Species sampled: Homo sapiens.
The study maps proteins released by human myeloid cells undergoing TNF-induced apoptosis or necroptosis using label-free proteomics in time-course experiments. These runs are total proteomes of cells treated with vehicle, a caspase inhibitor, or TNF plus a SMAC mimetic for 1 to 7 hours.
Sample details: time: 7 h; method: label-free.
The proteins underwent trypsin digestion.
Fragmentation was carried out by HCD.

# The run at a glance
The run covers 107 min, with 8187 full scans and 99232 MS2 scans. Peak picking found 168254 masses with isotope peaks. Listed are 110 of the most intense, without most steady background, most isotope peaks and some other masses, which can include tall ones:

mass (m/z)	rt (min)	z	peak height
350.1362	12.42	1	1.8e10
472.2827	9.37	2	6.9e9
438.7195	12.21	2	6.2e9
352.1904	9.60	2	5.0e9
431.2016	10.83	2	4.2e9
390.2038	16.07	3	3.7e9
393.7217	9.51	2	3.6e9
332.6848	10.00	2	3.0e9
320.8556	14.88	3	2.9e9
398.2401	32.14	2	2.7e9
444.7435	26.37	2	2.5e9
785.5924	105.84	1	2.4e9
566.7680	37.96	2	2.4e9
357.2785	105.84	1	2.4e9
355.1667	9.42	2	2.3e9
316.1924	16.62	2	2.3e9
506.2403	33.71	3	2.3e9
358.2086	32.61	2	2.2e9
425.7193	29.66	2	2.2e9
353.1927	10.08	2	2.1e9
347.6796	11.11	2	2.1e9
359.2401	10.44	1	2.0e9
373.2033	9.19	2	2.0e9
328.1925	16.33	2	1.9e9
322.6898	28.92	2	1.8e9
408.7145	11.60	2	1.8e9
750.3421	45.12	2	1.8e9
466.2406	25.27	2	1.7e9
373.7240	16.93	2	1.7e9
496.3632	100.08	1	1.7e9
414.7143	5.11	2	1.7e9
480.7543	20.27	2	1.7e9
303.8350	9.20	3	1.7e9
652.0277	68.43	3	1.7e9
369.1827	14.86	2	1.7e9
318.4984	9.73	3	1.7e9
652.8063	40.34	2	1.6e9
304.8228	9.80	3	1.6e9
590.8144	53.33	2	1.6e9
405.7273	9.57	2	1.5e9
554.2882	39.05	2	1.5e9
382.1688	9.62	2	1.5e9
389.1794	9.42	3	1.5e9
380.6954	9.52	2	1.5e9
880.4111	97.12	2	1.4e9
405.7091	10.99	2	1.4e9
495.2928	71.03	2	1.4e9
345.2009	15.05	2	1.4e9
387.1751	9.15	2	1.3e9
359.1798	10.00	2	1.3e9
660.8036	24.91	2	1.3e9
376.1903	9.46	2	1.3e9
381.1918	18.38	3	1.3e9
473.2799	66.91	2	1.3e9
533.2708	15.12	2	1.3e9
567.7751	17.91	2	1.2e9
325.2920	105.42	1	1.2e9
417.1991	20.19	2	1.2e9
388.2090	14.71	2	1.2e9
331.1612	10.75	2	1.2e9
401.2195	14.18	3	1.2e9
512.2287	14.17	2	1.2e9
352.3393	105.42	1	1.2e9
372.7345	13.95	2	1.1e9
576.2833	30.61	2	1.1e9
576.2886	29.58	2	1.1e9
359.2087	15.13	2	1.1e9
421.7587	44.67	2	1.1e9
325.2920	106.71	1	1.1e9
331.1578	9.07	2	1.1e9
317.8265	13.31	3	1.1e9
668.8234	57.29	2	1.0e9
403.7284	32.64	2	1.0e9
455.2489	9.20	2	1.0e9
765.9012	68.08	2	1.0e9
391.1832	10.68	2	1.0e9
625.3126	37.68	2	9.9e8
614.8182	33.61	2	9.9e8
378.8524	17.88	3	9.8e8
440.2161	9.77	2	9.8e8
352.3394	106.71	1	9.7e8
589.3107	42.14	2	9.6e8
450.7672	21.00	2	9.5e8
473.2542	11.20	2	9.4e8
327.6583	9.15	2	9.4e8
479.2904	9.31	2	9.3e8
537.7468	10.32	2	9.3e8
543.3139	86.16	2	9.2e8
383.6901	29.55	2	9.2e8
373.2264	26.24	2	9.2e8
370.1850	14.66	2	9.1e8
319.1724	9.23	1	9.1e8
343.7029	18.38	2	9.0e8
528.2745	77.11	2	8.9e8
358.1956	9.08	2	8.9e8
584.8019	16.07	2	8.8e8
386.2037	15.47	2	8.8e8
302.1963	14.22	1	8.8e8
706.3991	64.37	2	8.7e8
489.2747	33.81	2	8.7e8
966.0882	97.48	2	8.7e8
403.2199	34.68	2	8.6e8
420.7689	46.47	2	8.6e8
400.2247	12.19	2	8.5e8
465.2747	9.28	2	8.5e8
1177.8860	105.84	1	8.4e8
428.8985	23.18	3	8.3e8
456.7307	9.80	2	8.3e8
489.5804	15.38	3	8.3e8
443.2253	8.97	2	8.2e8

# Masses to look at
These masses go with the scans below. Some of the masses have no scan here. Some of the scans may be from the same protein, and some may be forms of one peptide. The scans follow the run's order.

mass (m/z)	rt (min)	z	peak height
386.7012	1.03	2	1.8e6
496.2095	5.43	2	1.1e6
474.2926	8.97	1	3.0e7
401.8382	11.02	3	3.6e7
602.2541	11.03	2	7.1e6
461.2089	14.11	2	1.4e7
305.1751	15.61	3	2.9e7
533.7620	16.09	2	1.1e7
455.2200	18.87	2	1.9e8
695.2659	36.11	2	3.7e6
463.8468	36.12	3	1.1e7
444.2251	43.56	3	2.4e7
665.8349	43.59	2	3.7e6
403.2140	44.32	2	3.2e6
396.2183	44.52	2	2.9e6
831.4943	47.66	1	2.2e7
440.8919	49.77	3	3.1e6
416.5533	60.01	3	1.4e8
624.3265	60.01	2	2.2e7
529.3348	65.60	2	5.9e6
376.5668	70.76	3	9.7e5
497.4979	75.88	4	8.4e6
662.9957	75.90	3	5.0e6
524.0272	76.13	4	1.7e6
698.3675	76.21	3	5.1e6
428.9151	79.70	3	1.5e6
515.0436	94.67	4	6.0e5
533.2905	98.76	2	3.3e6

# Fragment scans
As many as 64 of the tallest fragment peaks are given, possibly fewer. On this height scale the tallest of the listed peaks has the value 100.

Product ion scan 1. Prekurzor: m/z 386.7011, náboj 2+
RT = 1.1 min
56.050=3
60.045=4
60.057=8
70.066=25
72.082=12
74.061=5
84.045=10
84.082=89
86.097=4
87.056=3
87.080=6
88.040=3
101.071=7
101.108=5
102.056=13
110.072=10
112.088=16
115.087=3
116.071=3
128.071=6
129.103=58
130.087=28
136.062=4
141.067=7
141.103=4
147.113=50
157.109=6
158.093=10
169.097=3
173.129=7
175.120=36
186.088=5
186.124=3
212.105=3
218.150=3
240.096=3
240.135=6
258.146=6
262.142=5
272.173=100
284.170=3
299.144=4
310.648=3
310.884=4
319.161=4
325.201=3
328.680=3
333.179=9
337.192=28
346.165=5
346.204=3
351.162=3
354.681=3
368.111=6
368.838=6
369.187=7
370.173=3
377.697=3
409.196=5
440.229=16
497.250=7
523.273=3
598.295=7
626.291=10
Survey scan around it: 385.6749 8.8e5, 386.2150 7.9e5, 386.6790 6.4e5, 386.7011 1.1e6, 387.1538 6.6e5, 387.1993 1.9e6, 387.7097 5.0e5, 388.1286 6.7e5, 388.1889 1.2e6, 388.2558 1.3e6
Putative IDs:
1) RPADGEK | 0.85
Peak assignments: P immonium (70.066); E-H2O immonium (84.045); K-NH3 immonium (84.082); D immonium (88.040); K immonium (101.108); E immonium (102.056); R-NH3 immonium (112.088); y1-H2O (129.103); y1-NH3 (130.087); y1 (147.113); b4-NH3++ (212.105); y2-H2O (258.146); b3 (325.201); y3 (333.179); p-H2O++ (377.697); b4 (440.229); b5 (497.250); y6-H2O (598.295); b6 (626.291)

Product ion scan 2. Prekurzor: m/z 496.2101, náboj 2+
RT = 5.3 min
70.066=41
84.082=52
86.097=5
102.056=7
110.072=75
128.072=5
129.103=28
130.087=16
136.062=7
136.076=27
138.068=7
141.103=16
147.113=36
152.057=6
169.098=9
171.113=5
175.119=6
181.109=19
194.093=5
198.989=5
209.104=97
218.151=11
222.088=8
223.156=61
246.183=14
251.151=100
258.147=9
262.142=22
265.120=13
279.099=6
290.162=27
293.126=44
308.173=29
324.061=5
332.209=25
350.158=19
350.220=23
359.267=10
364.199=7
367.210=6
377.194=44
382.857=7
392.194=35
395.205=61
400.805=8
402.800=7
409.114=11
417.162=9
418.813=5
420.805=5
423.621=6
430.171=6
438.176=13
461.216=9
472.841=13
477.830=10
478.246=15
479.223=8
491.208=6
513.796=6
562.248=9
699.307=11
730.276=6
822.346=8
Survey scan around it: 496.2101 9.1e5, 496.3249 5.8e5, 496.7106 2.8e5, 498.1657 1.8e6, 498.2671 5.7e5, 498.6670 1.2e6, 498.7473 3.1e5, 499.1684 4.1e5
Putative IDs:
1) YEHANDDK | 0.98
Peak assignments: K-NH3 immonium (84.082); E immonium (102.056); H immonium (110.072); y1-H2O (129.103); y1-NH3 (130.087); Y immonium (136.076); y1 (147.113); y2 (262.142); a2 (265.120); y6++ (350.158); b3 (430.171); int. HAND (438.176); y4 (491.208); y5 (562.248); y6 (699.307); b6 (730.276)

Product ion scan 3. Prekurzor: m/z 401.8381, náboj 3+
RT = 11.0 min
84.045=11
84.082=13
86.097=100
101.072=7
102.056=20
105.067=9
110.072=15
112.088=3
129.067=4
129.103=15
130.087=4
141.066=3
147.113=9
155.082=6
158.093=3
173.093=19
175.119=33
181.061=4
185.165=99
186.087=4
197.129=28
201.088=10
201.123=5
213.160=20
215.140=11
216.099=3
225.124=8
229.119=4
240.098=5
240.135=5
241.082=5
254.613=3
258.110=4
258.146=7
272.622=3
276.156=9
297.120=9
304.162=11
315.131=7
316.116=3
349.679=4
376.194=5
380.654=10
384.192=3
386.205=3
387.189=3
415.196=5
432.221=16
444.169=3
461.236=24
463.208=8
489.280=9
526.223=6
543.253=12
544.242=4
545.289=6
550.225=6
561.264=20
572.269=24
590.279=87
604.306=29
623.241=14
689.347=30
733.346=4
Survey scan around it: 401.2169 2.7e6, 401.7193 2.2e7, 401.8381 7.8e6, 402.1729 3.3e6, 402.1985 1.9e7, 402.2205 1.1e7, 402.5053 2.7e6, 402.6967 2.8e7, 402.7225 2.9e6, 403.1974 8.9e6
Putative IDs:
1) SQDLHC(+57.02)GAC(+57.02)R | 0.99
Peak assignments: Q-NH3 immonium (84.045); L/I immonium (86.097); Q immonium (101.072); H immonium (110.072); R-NH3 immonium (112.088); y1-NH3 (158.093); y1 (175.119); b2 (216.099); y6++ (380.654); y4 (463.208); y9-NH3++ (550.225); y5 (623.241)

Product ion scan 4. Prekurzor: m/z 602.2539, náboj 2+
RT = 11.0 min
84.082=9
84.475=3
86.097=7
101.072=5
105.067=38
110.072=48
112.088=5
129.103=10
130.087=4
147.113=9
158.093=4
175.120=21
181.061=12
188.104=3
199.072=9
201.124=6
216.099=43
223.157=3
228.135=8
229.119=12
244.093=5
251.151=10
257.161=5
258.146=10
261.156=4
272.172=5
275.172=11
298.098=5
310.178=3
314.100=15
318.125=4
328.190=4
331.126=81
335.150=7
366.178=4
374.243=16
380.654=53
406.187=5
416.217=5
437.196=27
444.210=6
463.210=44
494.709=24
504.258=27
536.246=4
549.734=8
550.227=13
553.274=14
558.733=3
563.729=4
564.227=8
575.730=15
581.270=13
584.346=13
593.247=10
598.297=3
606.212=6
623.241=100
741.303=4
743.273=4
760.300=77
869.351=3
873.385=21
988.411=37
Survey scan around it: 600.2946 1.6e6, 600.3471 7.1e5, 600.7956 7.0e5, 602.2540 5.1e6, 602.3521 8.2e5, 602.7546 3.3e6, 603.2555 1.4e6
The same neutral mass as scan 3, in a different charge state and at about the same time. Shared peaks include that scan's b2, y1, y4, y5 and y6++.
Putative IDs:
1) SQDLHC(+57.02)GAC(+57.02)R | 0.99
Peak assignments: L/I immonium (86.097); Q immonium (101.072); H immonium (110.072); R-NH3 immonium (112.088); y1-NH3 (158.093); y1 (175.120); a2 (188.104); b2-NH3 (199.072); int. DL-CO (201.124); b2 (216.099); int. LH-CO (223.157); int. DL (229.119); int. QD (244.093); int. LH (251.151); int. HC(+57.02) (298.098); b3-NH3 (314.100); y2-NH3 (318.125); b3 (331.126); y2 (335.150); int. DLH (366.178); y6++ (380.654); y3 (406.187); a4 (416.217); y7++ (437.196); b4 (444.210); y4 (463.210); y8++ (494.709); y9-H2O++ (549.734); y9-NH3++ (550.227); a5 (553.274); y9++ (558.733); b5 (581.270); p-H2O++ (593.247); y5-NH3 (606.212); y5 (623.241); b6 (741.303); y6-NH3 (743.273); y6 (760.300); b8 (869.351); y7 (873.385); y8 (988.411)

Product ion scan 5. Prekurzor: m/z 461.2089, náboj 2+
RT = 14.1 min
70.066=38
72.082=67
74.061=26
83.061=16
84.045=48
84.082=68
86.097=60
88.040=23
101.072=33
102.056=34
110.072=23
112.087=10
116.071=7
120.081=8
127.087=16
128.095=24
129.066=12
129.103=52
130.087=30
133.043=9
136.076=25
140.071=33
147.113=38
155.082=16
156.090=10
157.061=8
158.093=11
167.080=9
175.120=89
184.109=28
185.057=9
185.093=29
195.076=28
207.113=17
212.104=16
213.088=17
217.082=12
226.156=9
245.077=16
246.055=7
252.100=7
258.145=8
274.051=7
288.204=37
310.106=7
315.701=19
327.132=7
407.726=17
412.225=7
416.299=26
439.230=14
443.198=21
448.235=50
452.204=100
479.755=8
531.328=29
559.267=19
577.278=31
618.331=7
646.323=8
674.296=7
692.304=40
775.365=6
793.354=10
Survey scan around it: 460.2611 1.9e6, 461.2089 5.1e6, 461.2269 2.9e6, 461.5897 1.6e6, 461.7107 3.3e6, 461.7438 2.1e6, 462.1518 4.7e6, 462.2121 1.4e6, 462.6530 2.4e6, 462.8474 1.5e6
Putative IDs:
1) QTDEC(+57.02)IR | 0.99
Peak assignments: T immonium (74.061); E-H2O immonium (84.045); L/I immonium (86.097); D immonium (88.040); a1 (101.072); E immonium (102.056); R-NH3 immonium (112.087); C(cam) immonium (133.043); y1-NH3 (158.093); y1 (175.120); b2-H2O (212.104); b2-NH3 (213.088); y2 (288.204); b3-H2O (327.132); y3 (448.235); p-H2O++ (452.204); y4-H2O (559.267); y4 (577.278); y5-H2O (674.296); y5 (692.304); y6 (793.354)

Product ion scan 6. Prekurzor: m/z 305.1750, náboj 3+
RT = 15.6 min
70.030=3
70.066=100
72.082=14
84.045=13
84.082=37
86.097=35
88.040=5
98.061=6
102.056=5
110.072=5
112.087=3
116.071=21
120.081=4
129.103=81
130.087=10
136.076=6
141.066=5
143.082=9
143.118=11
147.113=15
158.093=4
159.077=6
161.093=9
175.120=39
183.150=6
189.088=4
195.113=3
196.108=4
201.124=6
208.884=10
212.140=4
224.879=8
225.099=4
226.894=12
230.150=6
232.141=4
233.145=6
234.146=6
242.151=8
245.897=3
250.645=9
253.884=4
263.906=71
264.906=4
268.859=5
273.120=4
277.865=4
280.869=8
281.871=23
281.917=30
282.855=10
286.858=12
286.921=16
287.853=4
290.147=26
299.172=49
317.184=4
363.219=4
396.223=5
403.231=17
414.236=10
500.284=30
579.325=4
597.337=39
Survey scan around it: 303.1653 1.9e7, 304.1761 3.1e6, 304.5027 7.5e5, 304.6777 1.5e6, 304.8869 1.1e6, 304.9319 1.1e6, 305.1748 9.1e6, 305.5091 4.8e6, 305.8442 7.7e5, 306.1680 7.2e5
Putative IDs:
1) STKPPLDR | 0.99
Peak assignments: P immonium (70.066); K-NH3 immonium (84.082); L/I immonium (86.097); D immonium (88.040); R-NH3 immonium (112.087); y1-NH3 (158.093); a2 (161.093); y1 (175.120); b2 (189.088); int. PP (195.113); int. TK-H2O (212.140); int. TK (230.150); y4++ (250.645); y2-NH3 (273.120); y2 (290.147); y5++ (299.172); b3 (317.184); y6++ (363.219); b4-H2O (396.223); y3 (403.231); b4 (414.236); y4 (500.284); y5-H2O (579.325); y5 (597.337)

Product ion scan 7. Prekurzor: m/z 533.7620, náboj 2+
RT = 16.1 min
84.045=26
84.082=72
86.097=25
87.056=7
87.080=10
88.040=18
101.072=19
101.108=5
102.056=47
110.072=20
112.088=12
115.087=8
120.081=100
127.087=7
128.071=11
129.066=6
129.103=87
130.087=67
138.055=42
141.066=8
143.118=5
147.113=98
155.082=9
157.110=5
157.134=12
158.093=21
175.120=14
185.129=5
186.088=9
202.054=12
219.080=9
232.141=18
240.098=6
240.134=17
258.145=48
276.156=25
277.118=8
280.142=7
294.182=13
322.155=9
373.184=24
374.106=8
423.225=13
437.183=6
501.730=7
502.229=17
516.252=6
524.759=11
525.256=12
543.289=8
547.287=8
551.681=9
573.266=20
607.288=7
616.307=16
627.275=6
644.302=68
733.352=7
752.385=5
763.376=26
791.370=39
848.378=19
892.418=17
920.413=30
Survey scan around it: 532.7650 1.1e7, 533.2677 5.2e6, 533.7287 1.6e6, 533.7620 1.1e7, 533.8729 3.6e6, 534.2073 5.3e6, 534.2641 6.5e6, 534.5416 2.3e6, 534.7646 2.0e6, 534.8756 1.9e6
Putative IDs:
1) RTDEAAFQ(+0.98)K | 0.99
Peak assignments: E-H2O immonium (84.045); K-NH3 immonium (84.082); D immonium (88.040); K immonium (101.108); E immonium (102.056); R-NH3 immonium (112.088); F immonium (120.081); y1-H2O (129.103); y1-NH3 (130.087); y1 (147.113); y2-H2O (258.145); y2 (276.156); int. FQ(+0.98) (277.118); b3 (373.184); y3 (423.225); b4 (502.229); p-H2O++ (524.759); p-NH3++ (525.256); b5 (573.266); a6 (616.307); b6-NH3 (627.275); b6 (644.302); a7 (763.376); b7 (791.370); a8 (892.418); b8 (920.413)

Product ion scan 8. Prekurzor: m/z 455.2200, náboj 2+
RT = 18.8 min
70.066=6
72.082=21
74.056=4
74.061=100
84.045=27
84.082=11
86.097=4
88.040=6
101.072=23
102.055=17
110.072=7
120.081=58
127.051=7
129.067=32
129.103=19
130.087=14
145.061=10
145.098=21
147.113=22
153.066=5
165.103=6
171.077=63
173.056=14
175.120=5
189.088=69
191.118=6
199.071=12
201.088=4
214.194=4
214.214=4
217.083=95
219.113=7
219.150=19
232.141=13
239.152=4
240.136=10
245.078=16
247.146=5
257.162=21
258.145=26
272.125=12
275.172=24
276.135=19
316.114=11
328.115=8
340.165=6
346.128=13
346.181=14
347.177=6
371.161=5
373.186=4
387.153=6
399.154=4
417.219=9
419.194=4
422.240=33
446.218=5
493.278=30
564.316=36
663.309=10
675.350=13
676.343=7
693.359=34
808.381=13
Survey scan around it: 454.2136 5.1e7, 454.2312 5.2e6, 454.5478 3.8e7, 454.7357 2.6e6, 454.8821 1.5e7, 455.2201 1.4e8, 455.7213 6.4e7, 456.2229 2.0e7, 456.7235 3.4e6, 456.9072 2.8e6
Putative IDs:
1) TDEAAFQK | 0.99
Peak assignments: a1 (74.061); E-H2O immonium (84.045); K-NH3 immonium (84.082); D immonium (88.040); Q immonium (101.072); E immonium (102.055); F immonium (120.081); y1-H2O (129.103); y1-NH3 (130.087); y1 (147.113); a2 (189.088); int. AF-CO (191.118); b2-H2O (199.071); int. EA (201.088); b2 (217.083); int. AF (219.113); int. DE (245.078); y4++ (247.146); y2-H2O (257.162); y2-NH3 (258.145); int. EAA (272.125); y2 (275.172); int. FQ (276.135); int. DEA (316.114); b3-H2O (328.115); b3 (346.128); int. DEAA (387.153); b4-H2O (399.154); int. EAAF (419.194); y3 (422.240); p-H2O++ (446.218); y4 (493.278); y5 (564.316); y6-H2O (675.350); y6 (693.359); y7 (808.381)

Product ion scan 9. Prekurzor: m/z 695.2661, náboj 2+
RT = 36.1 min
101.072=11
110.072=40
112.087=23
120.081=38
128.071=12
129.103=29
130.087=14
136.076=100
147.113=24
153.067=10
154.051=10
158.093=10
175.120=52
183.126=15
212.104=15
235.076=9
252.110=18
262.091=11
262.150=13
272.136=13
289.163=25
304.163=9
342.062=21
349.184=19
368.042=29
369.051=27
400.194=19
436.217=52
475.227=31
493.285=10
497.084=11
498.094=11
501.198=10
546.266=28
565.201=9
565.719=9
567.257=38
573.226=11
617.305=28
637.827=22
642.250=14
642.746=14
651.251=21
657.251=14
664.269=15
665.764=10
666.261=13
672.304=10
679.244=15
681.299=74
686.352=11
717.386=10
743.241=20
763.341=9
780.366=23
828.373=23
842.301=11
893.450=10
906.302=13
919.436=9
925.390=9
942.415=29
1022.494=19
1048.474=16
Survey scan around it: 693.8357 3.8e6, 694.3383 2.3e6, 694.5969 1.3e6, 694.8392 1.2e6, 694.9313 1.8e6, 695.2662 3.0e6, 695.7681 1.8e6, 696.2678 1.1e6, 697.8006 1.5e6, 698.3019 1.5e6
Putative IDs:
1) DAQELYAAGENR + an iron(III) ion in place of three protons (+52.911 Da) (site open) | 0.90
Peak assignments: Q immonium (101.072); R-NH3 immonium (112.087); Y immonium (136.076); y1-NH3 (158.093); y1 (175.120); y2-NH3 (272.136); y2 (289.163); b3 (368.042); y3-H2O (400.194); y4 (475.227); b4 (497.084); y5 (546.266); y6 (617.305); y7-NH3 (763.341); y7 (780.366); y8 (893.450); y9 (1022.494)

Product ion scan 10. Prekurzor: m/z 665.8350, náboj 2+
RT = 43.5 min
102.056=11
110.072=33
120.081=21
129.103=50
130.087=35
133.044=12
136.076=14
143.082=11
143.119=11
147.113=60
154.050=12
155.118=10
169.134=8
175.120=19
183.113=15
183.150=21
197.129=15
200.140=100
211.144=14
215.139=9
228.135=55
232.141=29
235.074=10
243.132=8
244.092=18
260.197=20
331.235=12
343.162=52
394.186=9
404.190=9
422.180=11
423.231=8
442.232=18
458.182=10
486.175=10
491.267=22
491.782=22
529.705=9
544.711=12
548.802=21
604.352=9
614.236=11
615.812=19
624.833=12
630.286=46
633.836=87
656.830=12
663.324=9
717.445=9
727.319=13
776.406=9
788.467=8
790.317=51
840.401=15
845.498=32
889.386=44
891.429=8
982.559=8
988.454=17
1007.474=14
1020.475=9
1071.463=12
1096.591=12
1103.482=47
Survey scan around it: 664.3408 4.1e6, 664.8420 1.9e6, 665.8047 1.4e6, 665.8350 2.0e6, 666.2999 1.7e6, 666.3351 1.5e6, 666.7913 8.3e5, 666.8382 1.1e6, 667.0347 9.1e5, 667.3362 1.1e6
Putative IDs:
1) SM(+15.99)GGHGALIC(+57.02)ALK | 0.99
Peak assignments: H immonium (110.072); y1-H2O (129.103); y1-NH3 (130.087); C(cam) immonium (133.044); y1 (147.113); b2 (235.074); y2 (260.197); y3 (331.235); b5-CH4SO (422.180); a5 (458.182); b5 (486.175); y4 (491.267); y9++ (491.782); y11++ (548.802); y5 (604.352); b7 (614.236); p-CH4SO++ (633.836); p-H2O++ (656.830); b8-CH4SO (663.324); y6 (717.445); b8 (727.319); b9-CH4SO (776.406); y7 (788.467); b9 (840.401); y8 (845.498); y9 (982.559); b11-CH4SO (1007.474); b11 (1071.463); y11 (1096.591)

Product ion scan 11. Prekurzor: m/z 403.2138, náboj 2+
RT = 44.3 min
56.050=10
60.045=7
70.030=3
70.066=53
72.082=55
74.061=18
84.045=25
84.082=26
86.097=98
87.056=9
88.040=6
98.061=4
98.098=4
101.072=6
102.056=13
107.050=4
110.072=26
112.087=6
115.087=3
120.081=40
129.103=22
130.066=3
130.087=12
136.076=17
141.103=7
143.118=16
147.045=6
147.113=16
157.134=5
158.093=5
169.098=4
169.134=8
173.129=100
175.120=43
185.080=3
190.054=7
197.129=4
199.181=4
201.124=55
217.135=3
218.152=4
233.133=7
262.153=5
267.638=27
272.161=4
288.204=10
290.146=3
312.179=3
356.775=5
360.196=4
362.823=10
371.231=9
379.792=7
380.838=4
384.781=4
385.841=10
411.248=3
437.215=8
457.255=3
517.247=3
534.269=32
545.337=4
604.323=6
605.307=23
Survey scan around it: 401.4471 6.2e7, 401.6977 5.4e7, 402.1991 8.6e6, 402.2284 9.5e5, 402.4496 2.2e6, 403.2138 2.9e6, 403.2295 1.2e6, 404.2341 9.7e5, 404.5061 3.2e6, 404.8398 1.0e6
Putative IDs:
1) SLAPFDR | 0.95
Peak assignments: a1 (60.045); P immonium (70.066); L/I immonium (86.097); D immonium (88.040); R-NH3 immonium (112.087); F immonium (120.081); int. AP-CO (141.103); y1-NH3 (158.093); int. AP (169.098); a2 (173.129); y1 (175.120); b2 (201.124); y4++ (267.638); b3 (272.161); y2 (290.146); y3 (437.215); y4-NH3 (517.247); y4 (534.269); y5 (605.307)

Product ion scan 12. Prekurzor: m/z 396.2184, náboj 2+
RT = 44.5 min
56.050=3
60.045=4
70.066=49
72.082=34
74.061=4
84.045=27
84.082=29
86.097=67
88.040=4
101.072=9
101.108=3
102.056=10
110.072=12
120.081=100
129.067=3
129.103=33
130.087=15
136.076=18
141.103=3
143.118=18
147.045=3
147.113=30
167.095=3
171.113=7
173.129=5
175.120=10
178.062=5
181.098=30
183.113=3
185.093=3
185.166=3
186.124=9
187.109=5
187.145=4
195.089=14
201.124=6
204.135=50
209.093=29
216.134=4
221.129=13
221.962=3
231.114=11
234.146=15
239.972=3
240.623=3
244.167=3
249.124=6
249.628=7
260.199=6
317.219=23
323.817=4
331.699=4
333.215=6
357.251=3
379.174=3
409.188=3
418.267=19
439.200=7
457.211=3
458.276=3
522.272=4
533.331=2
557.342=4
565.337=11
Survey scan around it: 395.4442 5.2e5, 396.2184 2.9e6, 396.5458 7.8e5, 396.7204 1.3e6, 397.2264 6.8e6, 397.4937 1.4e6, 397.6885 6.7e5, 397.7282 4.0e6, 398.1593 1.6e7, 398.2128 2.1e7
Putative IDs:
1) EPFTLGK | 0.95
Peak assignments: P immonium (70.066); T immonium (74.061); E-H2O immonium (84.045); K-NH3 immonium (84.082); L/I immonium (86.097); K immonium (101.108); a1 (102.056); F immonium (120.081); y1-H2O (129.103); y1-NH3 (130.087); int. LG-CO (143.118); y1 (147.113); int. LG (171.113); y2-H2O (186.124); y2-NH3 (187.109); y4-NH3++ (201.124); y2 (204.135); b2-H2O (209.093); int. FT-CO (221.129); int. FT-H2O (231.114); int. FT (249.124); y3 (317.219); y6++ (331.699); y4 (418.267); b4-H2O (457.211); y5 (565.337)

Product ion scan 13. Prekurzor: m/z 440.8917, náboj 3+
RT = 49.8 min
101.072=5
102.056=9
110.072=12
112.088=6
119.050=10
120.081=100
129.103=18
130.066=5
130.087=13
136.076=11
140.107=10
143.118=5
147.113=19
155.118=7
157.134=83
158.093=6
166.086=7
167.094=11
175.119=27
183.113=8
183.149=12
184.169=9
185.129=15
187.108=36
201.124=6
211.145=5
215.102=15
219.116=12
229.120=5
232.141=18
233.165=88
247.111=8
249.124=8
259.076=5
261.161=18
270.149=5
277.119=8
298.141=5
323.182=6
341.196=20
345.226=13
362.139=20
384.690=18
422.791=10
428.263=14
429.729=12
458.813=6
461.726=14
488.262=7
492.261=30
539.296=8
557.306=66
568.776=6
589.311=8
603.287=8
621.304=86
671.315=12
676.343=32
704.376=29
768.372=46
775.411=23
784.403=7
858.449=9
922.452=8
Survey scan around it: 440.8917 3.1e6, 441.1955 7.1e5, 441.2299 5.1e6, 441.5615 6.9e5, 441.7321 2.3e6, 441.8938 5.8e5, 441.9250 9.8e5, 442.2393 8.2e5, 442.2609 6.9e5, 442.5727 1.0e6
Putative IDs:
1) ALDVM(+15.99)VSTFH(+57.02)K | 0.90
Peak assignments: H immonium (110.072); F immonium (120.081); y1-H2O (129.103); y1-NH3 (130.087); y1 (147.113); a2 (157.134); b2 (185.129); y2-H2O (323.182); y2 (341.196); int. DVM(+15.99) (362.139); y7-CH4SO++ (429.729); y7++ (461.726); y3 (488.262); y9++ (568.776); y4 (589.311); y5 (676.343); y6 (775.411); y7-CH4SO (858.449); y7 (922.452)

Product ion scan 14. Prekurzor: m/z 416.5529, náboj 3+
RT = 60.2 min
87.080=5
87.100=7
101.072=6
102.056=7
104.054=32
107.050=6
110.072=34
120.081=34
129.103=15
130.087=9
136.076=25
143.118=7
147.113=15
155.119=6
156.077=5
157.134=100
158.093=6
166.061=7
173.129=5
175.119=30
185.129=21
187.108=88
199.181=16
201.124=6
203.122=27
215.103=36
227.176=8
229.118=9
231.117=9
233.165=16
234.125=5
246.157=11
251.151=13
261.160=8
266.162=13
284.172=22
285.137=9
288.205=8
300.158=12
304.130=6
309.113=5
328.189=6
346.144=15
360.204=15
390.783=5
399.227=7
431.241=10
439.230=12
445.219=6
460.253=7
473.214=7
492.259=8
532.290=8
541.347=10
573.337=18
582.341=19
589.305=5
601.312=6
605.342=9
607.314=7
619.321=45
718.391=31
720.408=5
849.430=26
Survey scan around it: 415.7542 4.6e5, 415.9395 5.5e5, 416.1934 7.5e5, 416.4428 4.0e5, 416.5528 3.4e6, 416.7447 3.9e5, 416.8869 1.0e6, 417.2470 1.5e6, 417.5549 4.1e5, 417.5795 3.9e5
Compared with scan 13, the neutral mass is about 73.02 Da lighter. Recurring here: that scan's b2 and y1. Shifted by that mass: scan 13's y7 to 849.430.
Putative IDs:
1) ALDVMVSTFHK | 0.99
Peak assignments: M immonium (104.054); H immonium (110.072); F immonium (120.081); y1-H2O (129.103); y1-NH3 (130.087); y1 (147.113); a2 (157.134); b2 (185.129); int. VS (187.108); int. LD-CO (201.124); int. VM-CO (203.122); int. DV (215.103); int. LD (229.118); int. VM (231.117); y2-H2O (266.162); y2 (284.172); int. FH (285.137); b3 (300.158); int. LDV (328.189); int. DVM (346.144); b4 (399.227); y3 (431.241); int. STFH (473.214); y4 (532.290); y5-H2O (601.312); y5 (619.321); y6 (718.391); y7 (849.430)

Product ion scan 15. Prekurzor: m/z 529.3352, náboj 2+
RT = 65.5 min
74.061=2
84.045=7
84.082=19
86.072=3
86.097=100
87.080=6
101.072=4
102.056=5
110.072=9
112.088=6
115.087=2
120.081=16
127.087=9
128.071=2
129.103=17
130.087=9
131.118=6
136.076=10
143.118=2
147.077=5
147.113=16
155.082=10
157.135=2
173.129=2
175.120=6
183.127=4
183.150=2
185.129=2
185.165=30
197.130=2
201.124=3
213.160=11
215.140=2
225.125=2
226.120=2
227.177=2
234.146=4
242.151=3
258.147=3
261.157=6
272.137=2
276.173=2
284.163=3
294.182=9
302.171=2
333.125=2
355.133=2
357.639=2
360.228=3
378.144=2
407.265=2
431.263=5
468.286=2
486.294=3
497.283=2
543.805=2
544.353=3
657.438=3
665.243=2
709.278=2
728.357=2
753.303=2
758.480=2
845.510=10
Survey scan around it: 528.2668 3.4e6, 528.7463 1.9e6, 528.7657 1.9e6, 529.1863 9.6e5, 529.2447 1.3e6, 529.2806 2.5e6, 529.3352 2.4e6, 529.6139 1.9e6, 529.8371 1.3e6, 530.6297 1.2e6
Putative IDs:
1) VLSTLLAVNK | 0.99
Peak assignments: T immonium (74.061); K-NH3 immonium (84.082); L/I immonium (86.097); y1-H2O (129.103); y1-NH3 (130.087); y1 (147.113); int. LA-CO (157.135); int. LS-CO (173.129); int. LA (185.129); a2 (185.165); int. TL-H2O (197.130); int. LS (201.124); b2 (213.160); int. TL (215.140); int. LL (227.177); y2 (261.157); int. LST-H2O (284.163); int. LST (302.171); y3 (360.228); y4 (431.263); y5 (544.353); y6 (657.438); y7 (758.480); y8 (845.510)

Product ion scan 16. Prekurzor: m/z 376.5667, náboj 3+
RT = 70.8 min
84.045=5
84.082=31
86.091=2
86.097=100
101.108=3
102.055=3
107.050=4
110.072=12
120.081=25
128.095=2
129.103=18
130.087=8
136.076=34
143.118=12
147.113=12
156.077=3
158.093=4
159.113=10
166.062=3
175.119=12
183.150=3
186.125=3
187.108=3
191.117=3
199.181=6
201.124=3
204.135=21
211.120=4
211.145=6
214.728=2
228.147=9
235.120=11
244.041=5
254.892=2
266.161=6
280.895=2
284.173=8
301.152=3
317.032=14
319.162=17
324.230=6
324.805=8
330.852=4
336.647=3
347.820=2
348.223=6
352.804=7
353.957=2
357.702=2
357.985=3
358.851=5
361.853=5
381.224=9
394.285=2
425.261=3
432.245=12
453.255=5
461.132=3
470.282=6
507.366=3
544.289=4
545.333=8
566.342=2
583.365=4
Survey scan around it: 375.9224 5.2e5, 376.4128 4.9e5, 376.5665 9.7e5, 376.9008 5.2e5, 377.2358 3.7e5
Putative IDs:
1) KMPLLLIDGK | 0.99
Peak assignments: K-NH3 immonium (84.082); L/I immonium (86.097); a1 (101.108); y1-H2O (129.103); y1-NH3 (130.087); y1 (147.113); y2-H2O (186.125); y2-NH3 (187.108); y2 (204.135); y3-H2O (301.152); y3 (319.162); int. PLL (324.230); y4 (432.245); b4-NH3 (453.255); b4 (470.282); y5 (545.333); b5-NH3 (566.342); b5 (583.365)

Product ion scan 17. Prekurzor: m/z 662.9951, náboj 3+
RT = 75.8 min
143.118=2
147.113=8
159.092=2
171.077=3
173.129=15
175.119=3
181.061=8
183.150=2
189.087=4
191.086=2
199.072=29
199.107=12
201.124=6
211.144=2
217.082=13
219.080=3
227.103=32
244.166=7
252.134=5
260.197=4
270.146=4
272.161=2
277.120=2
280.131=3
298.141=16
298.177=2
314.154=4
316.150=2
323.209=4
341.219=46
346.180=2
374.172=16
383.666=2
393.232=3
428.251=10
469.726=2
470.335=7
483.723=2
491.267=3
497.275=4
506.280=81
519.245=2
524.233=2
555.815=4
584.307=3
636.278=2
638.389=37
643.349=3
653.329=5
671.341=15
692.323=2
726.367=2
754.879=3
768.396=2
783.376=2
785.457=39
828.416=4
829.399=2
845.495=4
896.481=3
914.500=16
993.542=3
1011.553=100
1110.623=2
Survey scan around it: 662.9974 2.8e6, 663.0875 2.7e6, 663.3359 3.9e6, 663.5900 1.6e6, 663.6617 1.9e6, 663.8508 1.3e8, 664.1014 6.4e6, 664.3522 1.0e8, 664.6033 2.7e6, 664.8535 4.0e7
Compared with scan 10, the neutral mass is about 656.31 Da heavier. Recurring here: scan 10's y1, y2, y4 and y8.
Putative IDs:
1) MSIFGHSMGGHGALIC(+57.02)ALK | 0.90
Peak assignments: y1 (147.113); a2 (191.086); b2 (219.080); y2 (260.197); b3-H2O (314.154); y4 (491.267); b14++ (692.323); y14++ (726.367); y15++ (754.879); y16++ (828.416); y8 (845.495)
Looks chimeric with: ESVPEFPLSPPK, charge 2, m/z 663.85; its peaks: b2 (217.082); y2 (244.166); b3 (316.150); y3 (341.219); y4 (428.251); y6 (638.389); y7 (785.457); y8 (914.500); y9 (1011.553); y10 (1110.623)

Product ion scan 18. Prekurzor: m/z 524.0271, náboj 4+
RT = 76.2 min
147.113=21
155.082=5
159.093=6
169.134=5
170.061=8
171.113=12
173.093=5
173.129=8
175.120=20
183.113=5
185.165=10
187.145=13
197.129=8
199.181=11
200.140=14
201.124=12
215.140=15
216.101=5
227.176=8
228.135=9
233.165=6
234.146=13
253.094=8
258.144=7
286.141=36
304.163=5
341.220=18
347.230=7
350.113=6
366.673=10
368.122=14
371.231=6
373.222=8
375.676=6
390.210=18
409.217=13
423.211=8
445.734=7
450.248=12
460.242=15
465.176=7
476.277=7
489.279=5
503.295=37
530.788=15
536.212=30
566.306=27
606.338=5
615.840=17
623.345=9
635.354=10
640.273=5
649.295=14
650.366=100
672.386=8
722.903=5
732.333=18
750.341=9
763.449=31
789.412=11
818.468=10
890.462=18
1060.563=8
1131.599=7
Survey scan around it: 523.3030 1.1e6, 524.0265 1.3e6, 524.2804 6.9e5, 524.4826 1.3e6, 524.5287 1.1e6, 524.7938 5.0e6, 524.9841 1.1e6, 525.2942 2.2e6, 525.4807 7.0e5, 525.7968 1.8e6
Putative IDs:
1) HDDPALTLVAGLTSNKPTDK | 0.99
Peak assignments: y1 (147.113); y3-H2O++ (173.093); int. VAG (228.135); b2 (253.094); int. LVAG (341.220); b3-H2O (350.113); b7-H2O++ (366.673); b3 (368.122); b7++ (375.676); b8-H2O++ (423.211); y8++ (445.734); y4 (460.242); b4 (465.176); y10++ (530.788); b5 (536.212); y11++ (566.306); y12++ (615.840); b6 (649.295); y13++ (672.386); y14++ (722.903); b7-H2O (732.333); b7 (750.341); y7 (789.412); y8 (890.462); y10 (1060.563); y11 (1131.599)

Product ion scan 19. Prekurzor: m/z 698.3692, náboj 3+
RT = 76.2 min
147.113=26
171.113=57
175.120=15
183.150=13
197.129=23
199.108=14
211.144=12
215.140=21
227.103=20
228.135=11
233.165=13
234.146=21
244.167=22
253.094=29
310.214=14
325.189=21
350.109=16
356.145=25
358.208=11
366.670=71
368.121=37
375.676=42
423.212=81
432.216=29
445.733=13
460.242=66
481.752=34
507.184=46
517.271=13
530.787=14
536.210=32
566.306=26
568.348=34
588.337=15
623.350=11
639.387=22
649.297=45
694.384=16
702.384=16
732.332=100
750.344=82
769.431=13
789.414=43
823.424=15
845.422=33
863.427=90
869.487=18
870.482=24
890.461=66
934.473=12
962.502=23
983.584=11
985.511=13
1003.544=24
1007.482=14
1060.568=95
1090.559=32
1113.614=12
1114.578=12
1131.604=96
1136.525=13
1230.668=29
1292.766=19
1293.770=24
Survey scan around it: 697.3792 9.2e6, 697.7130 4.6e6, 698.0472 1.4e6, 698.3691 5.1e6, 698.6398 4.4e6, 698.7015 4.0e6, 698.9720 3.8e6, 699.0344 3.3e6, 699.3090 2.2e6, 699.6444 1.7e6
Same neutral mass as scan 18, at another charge and at about the same time. The peaks in common include scan 18's y4, y7, y8, y8++, y10, y10++, y11 and y11++.
Putative IDs:
1) HDDPALTLVAGLTSNKPTDK | 0.99
Peak assignments: y1 (147.113); int. VA (171.113); int. LT-H2O (197.129); int. PT (199.108); int. LT (215.140); int. VAG (228.135); b2 (253.094); b3-H2O (350.109); b7-H2O++ (366.670); b3 (368.121); b7++ (375.676); b8-H2O++ (423.212); b8++ (432.216); y8++ (445.733); y4 (460.242); b9++ (481.752); b10++ (517.271); y10++ (530.787); b5 (536.210); y11++ (566.306); y5 (588.337); b6 (649.297); y6 (702.384); b7-H2O (732.332); b7 (750.344); y7 (789.414); b8-H2O (845.422); b8 (863.427); y8 (890.461); b9 (962.502); y9 (1003.544); y10 (1060.568); b11 (1090.559); y11-NH3 (1114.578); y11 (1131.604); y12 (1230.668)

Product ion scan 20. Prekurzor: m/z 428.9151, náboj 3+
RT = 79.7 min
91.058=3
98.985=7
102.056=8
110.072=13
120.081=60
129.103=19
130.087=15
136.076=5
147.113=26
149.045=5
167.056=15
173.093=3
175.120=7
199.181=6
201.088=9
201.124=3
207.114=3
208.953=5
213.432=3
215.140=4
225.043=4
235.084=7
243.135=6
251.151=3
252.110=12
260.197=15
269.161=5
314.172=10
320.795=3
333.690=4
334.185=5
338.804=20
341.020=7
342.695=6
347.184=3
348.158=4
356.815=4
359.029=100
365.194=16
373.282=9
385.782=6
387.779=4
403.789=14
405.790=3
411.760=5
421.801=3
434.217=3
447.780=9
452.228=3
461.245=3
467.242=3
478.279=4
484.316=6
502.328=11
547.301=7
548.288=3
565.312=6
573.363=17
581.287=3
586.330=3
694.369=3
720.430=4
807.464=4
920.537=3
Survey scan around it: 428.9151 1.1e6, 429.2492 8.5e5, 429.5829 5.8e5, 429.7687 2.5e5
Putative IDs:
1) LNHLSFAELLK | 0.99
Peak assignments: E immonium (102.056); H immonium (110.072); F immonium (120.081); y1-H2O (129.103); y1-NH3 (130.087); y1 (147.113); y2 (260.197); int. AEL (314.172); b3-H2O (347.184); int. FAE (348.158); b3 (365.194); y3 (373.282); int. NHLS (452.228); b4 (478.279); y4-H2O (484.316); y4 (502.328); b5-H2O (547.301); b5-NH3 (548.288); b5 (565.312); y5 (573.363); y10++ (586.330); b6-H2O (694.369); y6 (720.430); y7 (807.464)

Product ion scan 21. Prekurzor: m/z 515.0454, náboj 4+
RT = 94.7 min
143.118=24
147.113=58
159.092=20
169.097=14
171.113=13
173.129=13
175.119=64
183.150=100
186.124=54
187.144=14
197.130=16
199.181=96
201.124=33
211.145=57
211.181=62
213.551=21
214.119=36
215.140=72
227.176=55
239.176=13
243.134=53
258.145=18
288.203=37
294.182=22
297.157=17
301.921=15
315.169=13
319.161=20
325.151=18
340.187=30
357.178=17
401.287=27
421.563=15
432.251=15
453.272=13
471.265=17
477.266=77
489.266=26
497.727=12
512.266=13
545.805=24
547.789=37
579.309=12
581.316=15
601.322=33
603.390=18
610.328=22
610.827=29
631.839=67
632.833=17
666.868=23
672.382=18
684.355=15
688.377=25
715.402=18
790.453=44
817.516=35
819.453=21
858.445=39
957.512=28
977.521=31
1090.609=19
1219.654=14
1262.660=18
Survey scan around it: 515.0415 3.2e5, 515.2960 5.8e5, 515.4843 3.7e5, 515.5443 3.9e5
Putative IDs:
1) LLLENVLPAHVAAHFIGDK | 0.99
Peak assignments: y1 (147.113); a2 (199.181); b2 (227.176); y3 (319.161); int. LEN (357.178); y12+++ (421.563); y4 (432.251); y10++ (547.789); y5 (579.309); y12++ (631.839); y13++ (688.377); y8 (858.445); y9 (957.512); y12 (1262.660)

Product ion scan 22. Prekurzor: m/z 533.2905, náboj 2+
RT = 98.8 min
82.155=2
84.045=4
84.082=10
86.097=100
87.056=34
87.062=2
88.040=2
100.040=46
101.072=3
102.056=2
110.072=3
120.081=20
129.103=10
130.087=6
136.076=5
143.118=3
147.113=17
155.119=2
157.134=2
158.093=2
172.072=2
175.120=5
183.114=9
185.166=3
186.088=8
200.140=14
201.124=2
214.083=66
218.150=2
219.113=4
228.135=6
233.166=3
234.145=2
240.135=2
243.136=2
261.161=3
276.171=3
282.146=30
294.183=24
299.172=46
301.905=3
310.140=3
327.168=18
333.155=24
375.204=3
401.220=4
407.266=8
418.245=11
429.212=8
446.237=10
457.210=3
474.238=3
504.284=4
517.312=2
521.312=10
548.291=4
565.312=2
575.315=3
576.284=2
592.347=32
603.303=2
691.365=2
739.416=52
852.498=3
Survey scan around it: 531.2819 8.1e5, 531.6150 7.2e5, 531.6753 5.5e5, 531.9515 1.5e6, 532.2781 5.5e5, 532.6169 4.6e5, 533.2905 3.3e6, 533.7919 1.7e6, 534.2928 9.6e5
Putative IDs:
1) (+42.01)-GNIFANLFK | 0.99
Peak assignments: K-NH3 immonium (84.082); L/I immonium (86.097); N immonium (87.056); b1 (100.040); F immonium (120.081); y1-H2O (129.103); y1-NH3 (130.087); y1 (147.113); a2 (186.088); int. NI-CO (200.140); b2 (214.083); int. FA (219.113); int. NI (228.135); y4++ (261.161); y2-H2O (276.171); y2 (294.183); a3 (299.172); b3-NH3 (310.140); b3 (327.168); int. FAN (333.155); int. NIF (375.204); y3 (407.266); y7-NH3++ (418.245); b4-NH3 (457.210); b4 (474.238); y4-NH3 (504.284); y4 (521.312); y5-NH3 (575.315); y5 (592.347); y6 (739.416); y7 (852.498)

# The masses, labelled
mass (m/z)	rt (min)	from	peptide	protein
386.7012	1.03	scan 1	RPADGEK	TRAPPC8
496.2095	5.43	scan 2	YEHANDDK	PDXDC1
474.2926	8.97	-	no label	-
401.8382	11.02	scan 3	SQDLHC(+57.02)GAC(+57.02)R	CNPY2
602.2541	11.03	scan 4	SQDLHC(+57.02)GAC(+57.02)R	CNPY2
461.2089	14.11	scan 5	QTDEC(+57.02)IR	ARHGEF6
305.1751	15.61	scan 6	STKPPLDR	LCP2
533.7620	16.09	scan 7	RTDEAAFQ(+0.98)K	S100A4
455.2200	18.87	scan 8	TDEAAFQK	S100A4
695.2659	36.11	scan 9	DAQELYAAGENR and an iron(III) ion in place of three protons (+52.911 Da), position not fixed by the fragments	ANXA11
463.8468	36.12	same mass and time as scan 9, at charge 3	DAQELYAAGENR and an iron(III) ion in place of three protons (+52.911 Da), position not fixed by the fragments	ANXA11
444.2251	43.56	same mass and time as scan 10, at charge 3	SM(+15.99)GGHGALIC(+57.02)ALK	ESD
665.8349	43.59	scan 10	SM(+15.99)GGHGALIC(+57.02)ALK	ESD
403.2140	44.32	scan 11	SLAPFDR	LCP2
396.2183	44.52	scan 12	EPFTLGK	LCP2
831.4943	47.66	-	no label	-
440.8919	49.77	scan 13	ALDVM(+15.99)VSTFH(+57.02)K	S100A4
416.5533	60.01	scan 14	ALDVMVSTFHK	S100A4
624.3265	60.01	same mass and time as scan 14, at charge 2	ALDVMVSTFHK	S100A4
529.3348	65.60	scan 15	VLSTLLAVNK	ARHGEF6
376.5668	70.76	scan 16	KMPLLLIDGK	LCP2
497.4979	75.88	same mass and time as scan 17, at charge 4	MSIFGHSMGGHGALIC(+57.02)ALK	ESD
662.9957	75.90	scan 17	MSIFGHSMGGHGALIC(+57.02)ALK	ESD
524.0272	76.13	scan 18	HDDPALTLVAGLTSNKPTDK	PDXDC1
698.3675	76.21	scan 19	HDDPALTLVAGLTSNKPTDK	PDXDC1
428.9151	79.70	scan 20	LNHLSFAELLK	TRAPPC8
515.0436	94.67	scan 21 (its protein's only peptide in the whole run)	LLLENVLPAHVAAHFIGDK	ADCY7 (rests on one peptide)
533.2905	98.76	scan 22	(+42.01)-GNIFANLFK	ARF1

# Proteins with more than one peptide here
- Scans 1 and 20: 2 peptides of Trafficking protein particle complex subunit 8 (TRAPPC8, Q9Y2L5). These scans cover residues 34-44 and 684-690 of its 1435 residues.
- Scans 2, 18 and 19: 2 peptides of Pyridoxal-dependent decarboxylase domain-containing protein 1 (PDXDC1, Q6P996). These scans cover residues 316-335 and 525-532 of its 788 residues.
- Scans 5 and 15: 2 peptides of Rho guanine nucleotide exchange factor 6 (ARHGEF6, Q15052). These scans cover residues 99-108 and 759-765 of its 776 residues.
- Scans 6, 11, 12 and 16: 4 peptides of Lymphocyte cytosolic protein 2 (LCP2, Q13094). These scans cover residues 238-259 and 507-516 of its 533 residues.
- Scans 7, 8, 13 and 14: 3 peptides of Protein S100-A4 (S100A4, P26447). These scans cover residues 8-18 and 49-57 of its 101 residues.
- Scans 10 and 17: 2 peptides of S-formylglutathione hydrolase (ESD, P10768). These scans cover residues 143-161 of its 282 residues.